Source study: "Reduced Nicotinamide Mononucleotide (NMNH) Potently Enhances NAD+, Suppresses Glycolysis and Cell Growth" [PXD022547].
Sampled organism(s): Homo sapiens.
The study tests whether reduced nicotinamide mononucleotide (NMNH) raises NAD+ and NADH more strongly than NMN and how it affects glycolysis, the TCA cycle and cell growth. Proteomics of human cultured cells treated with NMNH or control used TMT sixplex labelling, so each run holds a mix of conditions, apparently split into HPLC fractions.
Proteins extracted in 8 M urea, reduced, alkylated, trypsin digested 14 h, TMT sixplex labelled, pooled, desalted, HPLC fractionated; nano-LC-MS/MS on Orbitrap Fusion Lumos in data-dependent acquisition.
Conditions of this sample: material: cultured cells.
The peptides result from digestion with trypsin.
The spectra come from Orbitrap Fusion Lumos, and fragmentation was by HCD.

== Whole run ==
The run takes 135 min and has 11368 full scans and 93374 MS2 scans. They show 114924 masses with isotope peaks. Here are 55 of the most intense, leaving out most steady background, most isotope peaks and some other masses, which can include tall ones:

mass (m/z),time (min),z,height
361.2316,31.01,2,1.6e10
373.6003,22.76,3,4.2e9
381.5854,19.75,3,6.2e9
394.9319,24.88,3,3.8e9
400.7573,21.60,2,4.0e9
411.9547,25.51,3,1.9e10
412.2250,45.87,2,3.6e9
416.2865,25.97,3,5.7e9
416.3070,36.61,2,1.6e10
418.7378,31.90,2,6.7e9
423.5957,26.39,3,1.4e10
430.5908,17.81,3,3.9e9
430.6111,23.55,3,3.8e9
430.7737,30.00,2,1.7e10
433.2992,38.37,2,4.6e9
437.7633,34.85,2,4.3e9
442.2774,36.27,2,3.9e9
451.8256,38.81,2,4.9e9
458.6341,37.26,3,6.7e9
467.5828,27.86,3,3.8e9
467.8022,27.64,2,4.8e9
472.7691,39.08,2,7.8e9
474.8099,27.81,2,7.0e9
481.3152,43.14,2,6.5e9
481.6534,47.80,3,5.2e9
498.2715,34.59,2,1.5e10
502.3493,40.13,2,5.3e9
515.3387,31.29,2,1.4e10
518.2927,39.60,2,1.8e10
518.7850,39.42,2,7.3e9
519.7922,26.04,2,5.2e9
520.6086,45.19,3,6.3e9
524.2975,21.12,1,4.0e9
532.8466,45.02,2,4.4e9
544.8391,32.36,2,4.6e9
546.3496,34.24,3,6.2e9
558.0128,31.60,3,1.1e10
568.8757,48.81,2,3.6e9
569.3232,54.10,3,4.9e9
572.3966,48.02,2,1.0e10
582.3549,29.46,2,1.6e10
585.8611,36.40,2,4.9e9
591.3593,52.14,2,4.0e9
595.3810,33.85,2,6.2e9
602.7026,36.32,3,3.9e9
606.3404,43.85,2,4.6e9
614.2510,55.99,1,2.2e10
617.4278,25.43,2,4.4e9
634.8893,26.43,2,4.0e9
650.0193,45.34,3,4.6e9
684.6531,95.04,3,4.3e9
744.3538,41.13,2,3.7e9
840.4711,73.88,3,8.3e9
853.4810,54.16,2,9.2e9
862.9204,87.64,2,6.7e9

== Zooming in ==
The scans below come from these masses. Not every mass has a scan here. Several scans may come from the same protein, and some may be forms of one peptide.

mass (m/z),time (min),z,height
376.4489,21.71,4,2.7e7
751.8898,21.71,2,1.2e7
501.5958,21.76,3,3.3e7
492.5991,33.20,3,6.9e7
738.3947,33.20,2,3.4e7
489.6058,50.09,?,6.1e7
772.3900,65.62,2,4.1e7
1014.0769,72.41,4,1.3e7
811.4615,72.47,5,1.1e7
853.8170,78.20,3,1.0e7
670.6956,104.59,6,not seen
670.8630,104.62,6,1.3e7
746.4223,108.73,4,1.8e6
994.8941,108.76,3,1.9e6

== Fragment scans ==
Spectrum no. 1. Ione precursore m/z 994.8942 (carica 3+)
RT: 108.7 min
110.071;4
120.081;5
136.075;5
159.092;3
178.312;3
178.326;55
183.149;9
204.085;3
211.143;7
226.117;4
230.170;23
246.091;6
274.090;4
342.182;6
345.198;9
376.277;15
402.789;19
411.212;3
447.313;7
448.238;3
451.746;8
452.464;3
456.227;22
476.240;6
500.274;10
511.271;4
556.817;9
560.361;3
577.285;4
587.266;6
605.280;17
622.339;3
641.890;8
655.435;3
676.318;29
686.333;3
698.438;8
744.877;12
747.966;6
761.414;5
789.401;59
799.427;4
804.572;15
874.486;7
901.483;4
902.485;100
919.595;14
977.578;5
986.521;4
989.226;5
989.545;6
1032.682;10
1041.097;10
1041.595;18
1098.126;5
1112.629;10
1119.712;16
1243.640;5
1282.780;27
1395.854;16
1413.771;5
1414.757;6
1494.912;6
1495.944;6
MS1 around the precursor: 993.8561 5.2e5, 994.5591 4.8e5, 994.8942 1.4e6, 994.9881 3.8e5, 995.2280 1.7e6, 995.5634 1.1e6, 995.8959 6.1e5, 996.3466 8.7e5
Proposed peptide: (+229.16)-DMEALLPLMNMVIYSIDK(+229.16)AK(+229.16) (99%)
Labelled peaks: imm Y (136.075); int(LP-28) (183.149); int(LP) (211.143); cleaved tag (230.170); int(MN) (246.091); int(PLM) (342.182); b1 (345.198); y1 (376.277); y3^2+ (402.789); y2 (447.313); a2 (448.238); int(PLMN) (456.227); b2 (476.240); y6^2+ (560.361); a3 (577.285); b3-18 (587.266); b3 (605.280); y7^2+ (641.890); b4 (676.318); int(PLMNMV) (686.333); y8^2+ (698.438); y9^2+ (747.966); b5 (789.401); y3 (804.572); a6 (874.486); b6 (902.485); y4 (919.595); precursor-17^3+ (989.226); y5 (1032.682); y14^2+ (1041.097); y14^2+ isotope (1041.595); b8 (1112.629); y6 (1119.712); y7 (1282.780); y8 (1395.854); y9 (1494.912)

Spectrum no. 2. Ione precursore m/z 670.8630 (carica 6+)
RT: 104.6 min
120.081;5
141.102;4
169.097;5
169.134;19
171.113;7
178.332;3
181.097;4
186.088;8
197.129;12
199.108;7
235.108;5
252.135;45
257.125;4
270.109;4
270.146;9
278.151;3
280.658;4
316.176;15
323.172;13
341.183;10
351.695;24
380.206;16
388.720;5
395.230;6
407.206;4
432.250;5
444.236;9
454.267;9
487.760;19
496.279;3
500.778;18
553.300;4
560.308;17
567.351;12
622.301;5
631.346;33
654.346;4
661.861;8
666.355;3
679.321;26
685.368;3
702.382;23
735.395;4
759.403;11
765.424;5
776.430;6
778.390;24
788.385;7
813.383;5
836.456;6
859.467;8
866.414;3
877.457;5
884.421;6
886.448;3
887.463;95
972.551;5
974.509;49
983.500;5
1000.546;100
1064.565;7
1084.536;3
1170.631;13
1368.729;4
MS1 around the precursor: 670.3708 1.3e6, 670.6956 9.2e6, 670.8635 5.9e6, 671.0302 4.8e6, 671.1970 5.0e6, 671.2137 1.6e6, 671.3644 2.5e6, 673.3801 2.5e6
Proposed peptide: (+229.16)-AMQAAGQIPATALLPTMTPDGLAVTPTPVPVVGSQMTR with an M+2 precursor (90%)
Labelled peaks: int(PA-28) (141.102); int(PA) (169.097); int(PV-28) (169.134); int(GL) (171.113); int(PT-18) (181.097); int(GQ) (186.088); int(PV) (197.129); int(PT) (199.108); int(PAT-18) (252.135); int(AGQ) (257.125); int(PDG) (270.109); int(PAT) (270.146); int(PATA) (341.183); int(PTPV) (395.230); y3 (407.206); b2 (432.250); int(PATAL) (454.267); y9^2+ (487.760); int(PDGLAV) (553.300); b3 (560.308); int(PATALL) (567.351); y5 (622.301); b4 (631.346); y6 (679.321); b5 (702.382); y14^2+ (735.395); b6 (759.403); y7 (778.390); a7 (859.467); y8 (877.457); b7 (887.463); a8 (972.551); y9 (974.509); b8 (1000.546); y11 (1170.631); y13 (1368.729)

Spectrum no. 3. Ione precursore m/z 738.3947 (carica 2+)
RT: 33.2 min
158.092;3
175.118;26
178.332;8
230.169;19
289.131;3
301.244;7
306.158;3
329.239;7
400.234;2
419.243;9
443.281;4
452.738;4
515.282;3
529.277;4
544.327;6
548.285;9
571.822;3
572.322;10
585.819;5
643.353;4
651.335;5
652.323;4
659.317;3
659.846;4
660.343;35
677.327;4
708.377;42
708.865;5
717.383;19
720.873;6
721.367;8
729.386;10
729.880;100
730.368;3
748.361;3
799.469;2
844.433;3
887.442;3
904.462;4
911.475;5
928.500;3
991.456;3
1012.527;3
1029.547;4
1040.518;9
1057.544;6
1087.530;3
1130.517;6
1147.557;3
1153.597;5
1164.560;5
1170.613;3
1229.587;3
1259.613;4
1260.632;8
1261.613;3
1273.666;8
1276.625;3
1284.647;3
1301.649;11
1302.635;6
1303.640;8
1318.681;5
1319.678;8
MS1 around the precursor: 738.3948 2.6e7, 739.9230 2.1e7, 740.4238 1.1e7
Proposed peptide: (+229.16)-VNEAREELMR (99%)
Labelled peaks: y1-17 (158.092); y1 (175.118); cleaved tag (230.169); y2-17 (289.131); a1 (301.244); y2 (306.158); b1 (329.239); b5^2+ (400.234); y3 (419.243); b2 (443.281); y7^2+ (452.738); b7^2+ (529.277); a3 (544.327); y4 (548.285); b3 (572.322); b8^2+ (585.819); b4 (643.353); b9^2+ (651.335); y5-18 (659.317); y5 (677.327); precursor-18^2+ (729.386); precursor-17^2+ (729.880); b5 (799.469); y7-17 (887.442); y7 (904.462); b6-17 (911.475); b6 (928.500); a7 (1029.547); b7-17 (1040.518); b7 (1057.544); y9-17 (1130.517); y9 (1147.557); b8-17 (1153.597); b9-17 (1284.647)

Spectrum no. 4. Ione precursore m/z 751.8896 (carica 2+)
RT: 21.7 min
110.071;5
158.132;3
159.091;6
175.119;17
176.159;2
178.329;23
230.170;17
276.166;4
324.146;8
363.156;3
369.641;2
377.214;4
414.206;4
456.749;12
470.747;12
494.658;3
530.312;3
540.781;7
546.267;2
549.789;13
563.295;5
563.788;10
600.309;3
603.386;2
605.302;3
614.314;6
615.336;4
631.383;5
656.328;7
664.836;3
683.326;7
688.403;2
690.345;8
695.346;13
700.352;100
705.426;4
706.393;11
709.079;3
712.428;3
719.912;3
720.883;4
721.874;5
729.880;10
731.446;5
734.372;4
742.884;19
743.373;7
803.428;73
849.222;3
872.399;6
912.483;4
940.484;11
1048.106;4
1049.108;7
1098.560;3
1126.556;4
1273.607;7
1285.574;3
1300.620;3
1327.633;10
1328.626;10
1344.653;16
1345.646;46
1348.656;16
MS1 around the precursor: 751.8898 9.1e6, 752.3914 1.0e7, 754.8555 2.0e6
Proposed peptide: IC(+57.02)K(+229.16)GDHWTTR (99%)
Labelled peaks: imm H (110.071); imm W (159.091); y1 (175.119); cleaved tag (230.170); y2 (276.166); int(HW) (324.146); y3 (377.214); b6^2+ (470.747); int(K(+229.16)GD) (530.312); y4-17 (546.267); y4 (563.295); b7^2+ (563.788); a3 (603.386); b8-18^2+ (605.302); b8^2+ (614.314); y8^2+ (615.336); b3 (631.383); b9-17^2+ (656.328); b9^2+ (664.836); y5-17 (683.326); b4 (688.403); int(C(+57.02)K(+229.16)GD) (690.345); y9^2+ (695.346); y5 (700.352); precursor-18^2+ (742.884); precursor-17^2+ (743.373); b5 (803.428); y7 (872.399); b6 (940.484); b7 (1126.556)

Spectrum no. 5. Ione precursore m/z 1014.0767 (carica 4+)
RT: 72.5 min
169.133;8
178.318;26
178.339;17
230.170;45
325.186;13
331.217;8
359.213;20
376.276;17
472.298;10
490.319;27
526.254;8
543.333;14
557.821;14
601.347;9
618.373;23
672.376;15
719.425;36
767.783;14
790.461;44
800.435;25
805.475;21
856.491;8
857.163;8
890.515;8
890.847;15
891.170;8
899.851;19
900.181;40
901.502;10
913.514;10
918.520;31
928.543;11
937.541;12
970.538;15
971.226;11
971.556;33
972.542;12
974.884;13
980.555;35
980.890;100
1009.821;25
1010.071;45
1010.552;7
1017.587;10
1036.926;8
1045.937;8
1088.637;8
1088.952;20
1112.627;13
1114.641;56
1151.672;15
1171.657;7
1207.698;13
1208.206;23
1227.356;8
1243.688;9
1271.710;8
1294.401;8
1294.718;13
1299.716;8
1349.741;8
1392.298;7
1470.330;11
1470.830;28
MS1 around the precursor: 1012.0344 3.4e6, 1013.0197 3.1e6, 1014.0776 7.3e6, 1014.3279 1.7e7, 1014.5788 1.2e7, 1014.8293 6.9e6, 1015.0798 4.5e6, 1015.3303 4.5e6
Proposed peptide: (+229.16)-ELAEQLGLSTGEK(+229.16)EK(+229.16)LPGELEPVQATQNK(+229.16) (99%)
Labelled peaks: cleaved tag (230.170); int(PVQ) (325.186); a1 (331.217); b1 (359.213); y1 (376.276); b2 (472.298); y2 (490.319); int(PGELE) (526.254); b3 (543.333); y8^2+ (557.821); y3-17 (601.347); y3 (618.373); b4 (672.376); y4 (719.425); b15^3+ (767.783); y5 (790.461); b5 (800.435); b16^3+ (805.475); b19^3+ (899.851); b19^3+ isotope (900.181); y6-17 (901.502); b6 (913.514); y6 (918.520); b20^3+ (937.541); b7 (970.538); b14^2+ (972.542); b21^3+ (980.555); b21^3+ isotope (980.890); precursor-17^4+ (1009.821); precursor-17^4+ isotope (1010.071); y7 (1017.587); b23^3+ (1045.937); y8 (1114.641); b16^2+ (1207.698); b16^2+ isotope (1208.206); y9 (1243.688); b10 (1271.710); b21^2+ (1470.330); b21^2+ isotope (1470.830)

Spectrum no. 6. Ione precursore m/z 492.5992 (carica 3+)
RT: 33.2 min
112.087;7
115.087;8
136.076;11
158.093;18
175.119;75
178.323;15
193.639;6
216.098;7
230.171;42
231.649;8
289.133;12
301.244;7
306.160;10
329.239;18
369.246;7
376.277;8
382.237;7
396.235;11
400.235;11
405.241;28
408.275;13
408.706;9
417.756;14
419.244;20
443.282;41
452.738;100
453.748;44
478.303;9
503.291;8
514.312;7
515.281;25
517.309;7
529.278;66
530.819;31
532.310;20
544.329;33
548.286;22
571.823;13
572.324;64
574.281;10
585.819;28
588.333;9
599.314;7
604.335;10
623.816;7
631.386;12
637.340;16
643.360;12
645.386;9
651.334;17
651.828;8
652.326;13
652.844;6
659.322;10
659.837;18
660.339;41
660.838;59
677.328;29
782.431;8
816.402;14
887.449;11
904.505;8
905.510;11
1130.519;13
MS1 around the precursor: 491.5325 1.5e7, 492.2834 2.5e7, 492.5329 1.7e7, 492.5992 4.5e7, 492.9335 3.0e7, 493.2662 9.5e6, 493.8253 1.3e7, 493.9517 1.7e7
The same neutral mass as scan 3, at another charge and at about the same time. Recurring here: that scan's b8^2+, b9^2+, y1, y2, y3, y4, y5 and y7^2+.
Proposed peptide: (+229.16)-VNEAREELMR (99%)
Labelled peaks: imm R-17 (112.087); y1-17 (158.093); y1 (175.119); cleaved tag (230.171); y2-17 (289.133); a1 (301.244); y2 (306.160); b1 (329.239); b5^2+ (400.235); y6-17^2+ (408.706); y3 (419.244); b2 (443.282); y7^2+ (452.738); b7^2+ (529.278); a3 (544.329); y4 (548.286); b3 (572.324); y9^2+ (574.281); b8^2+ (585.819); b4 (643.360); b9^2+ (651.334); y5-18 (659.322); y5 (677.328); b5-17 (782.431); y6-17 (816.402); y7-17 (887.449); y9-17 (1130.519)

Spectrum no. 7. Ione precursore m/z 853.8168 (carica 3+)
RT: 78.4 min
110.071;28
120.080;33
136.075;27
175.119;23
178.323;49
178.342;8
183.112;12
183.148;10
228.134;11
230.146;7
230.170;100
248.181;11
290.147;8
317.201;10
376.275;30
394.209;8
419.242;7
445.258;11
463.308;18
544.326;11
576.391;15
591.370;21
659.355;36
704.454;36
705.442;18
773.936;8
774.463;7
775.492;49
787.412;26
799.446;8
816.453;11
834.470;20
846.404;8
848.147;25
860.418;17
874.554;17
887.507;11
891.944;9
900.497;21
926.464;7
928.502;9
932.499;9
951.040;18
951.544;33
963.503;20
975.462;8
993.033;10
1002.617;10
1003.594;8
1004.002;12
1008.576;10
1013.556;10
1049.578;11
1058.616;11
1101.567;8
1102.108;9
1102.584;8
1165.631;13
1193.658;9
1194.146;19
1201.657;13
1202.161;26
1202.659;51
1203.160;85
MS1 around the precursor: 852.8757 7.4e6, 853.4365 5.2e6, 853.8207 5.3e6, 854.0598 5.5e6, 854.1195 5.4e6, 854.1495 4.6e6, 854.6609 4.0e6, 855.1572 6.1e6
Proposed peptide: (+229.16)-SQVDQLLNISLREEELSK(+229.16) (99%)
Labelled peaks: cleaved tag (230.170); b1 (317.201); y1 (376.275); b2 (445.258); y2 (463.308); b3 (544.326); y3 (576.391); b4 (659.355); y4 (705.442); y11^2+ (773.936); b5 (787.412); y5-18 (816.453); y5 (834.470); precursor-17^3+ (848.147); b6 (900.497); y14^2+ (951.040); y14^2+ isotope (951.544); y6 (963.503); y15^2+ (1008.576); y16-17^2+ (1049.578); y7-17 (1102.584)

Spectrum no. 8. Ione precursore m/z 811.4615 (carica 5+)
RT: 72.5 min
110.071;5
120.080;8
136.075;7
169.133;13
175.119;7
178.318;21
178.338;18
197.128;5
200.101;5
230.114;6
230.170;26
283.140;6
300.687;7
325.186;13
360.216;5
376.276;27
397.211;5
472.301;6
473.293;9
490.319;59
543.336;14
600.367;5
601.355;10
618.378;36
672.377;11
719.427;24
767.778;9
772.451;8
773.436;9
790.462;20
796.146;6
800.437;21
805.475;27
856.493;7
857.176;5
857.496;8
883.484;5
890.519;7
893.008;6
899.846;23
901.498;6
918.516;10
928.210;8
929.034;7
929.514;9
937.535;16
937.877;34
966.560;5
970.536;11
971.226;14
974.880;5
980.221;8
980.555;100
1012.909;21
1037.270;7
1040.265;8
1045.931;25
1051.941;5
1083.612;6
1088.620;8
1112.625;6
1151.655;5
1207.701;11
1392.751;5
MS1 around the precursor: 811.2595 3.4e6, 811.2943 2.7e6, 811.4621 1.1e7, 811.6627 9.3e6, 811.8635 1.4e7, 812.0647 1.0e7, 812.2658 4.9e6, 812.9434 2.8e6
The same neutral mass as scan 5, in a different charge state and at about the same time. The peaks in common include that scan's b21^3+, b23^3+, y1, y2, y3, y4, y5 and y6.
Proposed peptide: (+229.16)-ELAEQLGLSTGEK(+229.16)EK(+229.16)LPGELEPVQATQNK(+229.16) (99%)
Labelled peaks: int(PV-28) (169.133); int(PV) (197.128); int(QA) (200.101); int(TQ) (230.114); cleaved tag (230.170); int(PVQ) (325.186); y4^2+ (360.216); y1 (376.276); int(LPGE) (397.211); b2 (472.301); y2-17 (473.293); y2 (490.319); b3 (543.336); y3-18 (600.367); y3-17 (601.355); y3 (618.378); b4 (672.377); y4 (719.427); b15^3+ (767.778); y5-18 (772.451); y5-17 (773.436); y5 (790.462); b5 (800.437); b16^3+ (805.475); b19^3+ (899.846); y6-17 (901.498); y6 (918.516); y19^3+ (928.210); b20^3+ (937.535); b20^3+ isotope (937.877); b7 (970.536); b21^3+ (980.555); b22^3+ (1012.909); b23^3+ (1045.931); b8 (1083.612); b24^3+ (1088.620); b16^2+ (1207.701)

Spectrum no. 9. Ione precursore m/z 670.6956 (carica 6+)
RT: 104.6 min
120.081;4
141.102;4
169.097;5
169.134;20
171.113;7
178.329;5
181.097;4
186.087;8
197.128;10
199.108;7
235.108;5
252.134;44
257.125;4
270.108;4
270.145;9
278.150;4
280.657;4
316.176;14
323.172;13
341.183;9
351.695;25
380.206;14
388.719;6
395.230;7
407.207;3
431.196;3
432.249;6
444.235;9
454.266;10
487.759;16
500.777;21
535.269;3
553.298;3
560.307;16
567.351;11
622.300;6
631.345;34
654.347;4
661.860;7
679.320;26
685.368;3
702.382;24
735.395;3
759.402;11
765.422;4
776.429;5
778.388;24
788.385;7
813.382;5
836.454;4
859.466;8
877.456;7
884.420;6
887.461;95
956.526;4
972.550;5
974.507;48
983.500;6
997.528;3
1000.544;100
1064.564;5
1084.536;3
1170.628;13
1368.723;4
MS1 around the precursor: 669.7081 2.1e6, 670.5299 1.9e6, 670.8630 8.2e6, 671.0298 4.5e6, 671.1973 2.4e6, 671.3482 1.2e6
Proposed peptide: (+229.16)-AMQAAGQIPATALLPTMTPDGLAVTPTPVPVVGSQMTR with an M+1 precursor (90%)
Labelled peaks: int(PA-28) (141.102); int(PA) (169.097); int(PV-28) (169.134); int(GL) (171.113); int(PT-18) (181.097); int(GQ) (186.087); int(PV) (197.128); int(PT) (199.108); int(PAT-18) (252.134); int(AGQ) (257.125); int(PDG) (270.108); int(PAT) (270.145); int(PATA) (341.183); int(PTPV) (395.230); y3 (407.207); int(PTMT) (431.196); b2 (432.249); int(PATAL) (454.266); y9^2+ (487.759); y4 (535.269); int(PDGLAV) (553.298); b3 (560.307); int(PATALL) (567.351); y5 (622.300); b4 (631.345); y6 (679.320); b5 (702.382); y14^2+ (735.395); b6 (759.402); y7 (778.388); a7 (859.466); y8 (877.456); b7 (887.461); a8 (972.550); y9 (974.507); b8 (1000.544); y11 (1170.628); y13 (1368.723)

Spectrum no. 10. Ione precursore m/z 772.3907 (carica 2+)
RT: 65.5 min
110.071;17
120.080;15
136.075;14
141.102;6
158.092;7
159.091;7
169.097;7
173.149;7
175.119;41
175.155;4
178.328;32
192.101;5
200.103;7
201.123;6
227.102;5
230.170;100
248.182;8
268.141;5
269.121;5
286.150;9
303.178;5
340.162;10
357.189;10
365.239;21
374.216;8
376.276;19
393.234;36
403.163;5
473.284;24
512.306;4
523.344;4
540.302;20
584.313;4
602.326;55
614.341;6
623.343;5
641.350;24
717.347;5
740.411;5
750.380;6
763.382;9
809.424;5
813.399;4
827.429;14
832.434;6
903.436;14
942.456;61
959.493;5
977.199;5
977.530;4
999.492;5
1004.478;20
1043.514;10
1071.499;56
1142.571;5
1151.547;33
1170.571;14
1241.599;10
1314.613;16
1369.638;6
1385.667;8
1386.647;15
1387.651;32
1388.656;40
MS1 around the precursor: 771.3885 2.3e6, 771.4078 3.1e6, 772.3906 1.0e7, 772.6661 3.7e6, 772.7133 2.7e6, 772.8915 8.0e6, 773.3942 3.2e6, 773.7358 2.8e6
Proposed peptide: (+229.16)-YFTWDEVAQR (99%)
Labelled peaks: imm F (120.080); imm Y (136.075); y1-17 (158.092); imm W (159.091); y1 (175.119); int(AQ) (200.103); cleaved tag (230.170); y2-17 (286.150); y2 (303.178); y3-17 (357.189); a1 (365.239); y3 (374.216); b1 (393.234); int(TWD) (403.163); y4 (473.284); a2 (512.306); b2 (540.302); y5-18 (584.313); y5 (602.326); b3-18 (623.343); b3 (641.350); y6 (717.347); precursor-18^2+ (763.382); b4-18 (809.424); b4 (827.429); y7 (903.436); b5 (942.456); y8 (1004.478); b6 (1071.499); a7 (1142.571); y9 (1151.547); b7 (1170.571); b8 (1241.599)

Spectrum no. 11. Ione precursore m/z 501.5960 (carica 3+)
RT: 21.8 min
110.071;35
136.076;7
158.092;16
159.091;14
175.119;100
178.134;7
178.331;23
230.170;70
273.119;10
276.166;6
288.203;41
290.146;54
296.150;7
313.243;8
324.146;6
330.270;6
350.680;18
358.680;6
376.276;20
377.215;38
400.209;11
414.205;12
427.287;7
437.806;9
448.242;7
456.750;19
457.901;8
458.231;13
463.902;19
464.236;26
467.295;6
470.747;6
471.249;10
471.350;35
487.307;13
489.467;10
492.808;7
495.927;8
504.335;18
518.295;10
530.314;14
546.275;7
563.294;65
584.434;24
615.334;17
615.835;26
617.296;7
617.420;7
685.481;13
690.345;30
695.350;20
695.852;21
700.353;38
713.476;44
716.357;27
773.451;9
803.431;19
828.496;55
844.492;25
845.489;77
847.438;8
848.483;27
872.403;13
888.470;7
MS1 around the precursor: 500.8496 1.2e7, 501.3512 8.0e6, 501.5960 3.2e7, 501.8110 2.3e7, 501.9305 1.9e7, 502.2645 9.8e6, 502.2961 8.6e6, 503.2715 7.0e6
Same neutral mass as scan 4, at another charge and at about the same time. Recurring here: that scan's y1, y2, y3, y4, y5, y7, y8^2+ and y9^2+.
Proposed peptide: IC(+57.02)K(+229.16)GDHWTTR (99%)
Labelled peaks: imm H (110.071); y1-17 (158.092); imm W (159.091); y1 (175.119); cleaved tag (230.170); y2 (276.166); y5^2+ (350.680); y3 (377.215); y9^3+ (463.902); y9^3+ isotope (464.236); b6^2+ (470.747); precursor-17^3+ (495.927); int(K(+229.16)GD) (530.314); y4 (563.294); y8^2+ (615.334); int(C(+57.02)K(+229.16)GD) (690.345); y9^2+ (695.350); y9^2+ isotope (695.852); y5 (700.353); b5 (803.431); y7 (872.403)

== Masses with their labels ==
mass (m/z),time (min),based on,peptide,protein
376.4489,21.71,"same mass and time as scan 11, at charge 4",IC(+57.02)K(+229.16)GDHWTTR,EIF3G
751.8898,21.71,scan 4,IC(+57.02)K(+229.16)GDHWTTR,EIF3G
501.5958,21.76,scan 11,IC(+57.02)K(+229.16)GDHWTTR,EIF3G
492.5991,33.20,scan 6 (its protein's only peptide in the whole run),(+229.16)-VNEAREELMR,ARF1 (or a close relative) (rests on one peptide)
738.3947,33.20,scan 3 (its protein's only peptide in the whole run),(+229.16)-VNEAREELMR,ARF1 (or a close relative) (rests on one peptide)
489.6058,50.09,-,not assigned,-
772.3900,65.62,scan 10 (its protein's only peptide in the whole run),(+229.16)-YFTWDEVAQR,FADS1 (rests on one peptide)
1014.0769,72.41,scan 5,(+229.16)-ELAEQLGLSTGEK(+229.16)EK(+229.16)LPGELEPVQATQNK(+229.16),EIF3G
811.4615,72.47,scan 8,(+229.16)-ELAEQLGLSTGEK(+229.16)EK(+229.16)LPGELEPVQATQNK(+229.16),EIF3G
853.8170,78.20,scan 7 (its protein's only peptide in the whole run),(+229.16)-SQVDQLLNISLREEELSK(+229.16),ZNF106 (rests on one peptide)
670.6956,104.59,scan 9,(+229.16)-AMQAAGQIPATALLPTMTPDGLAVTPTPVPVVGSQMTR with an M+1 precursor,U2AF2
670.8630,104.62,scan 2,(+229.16)-AMQAAGQIPATALLPTMTPDGLAVTPTPVPVVGSQMTR with an M+2 precursor,U2AF2
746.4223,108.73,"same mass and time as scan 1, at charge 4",(+229.16)-DMEALLPLMNMVIYSIDK(+229.16)AK(+229.16),CCDC47
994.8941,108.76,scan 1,(+229.16)-DMEALLPLMNMVIYSIDK(+229.16)AK(+229.16),CCDC47

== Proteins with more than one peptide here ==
- Scans 4, 5, 8 and 11: 2 peptides of Eukaryotic translation initiation factor 3 subunit G (EIF3G, O75821). These scans cover residues 159-168 and 181-209 of its 320 residues.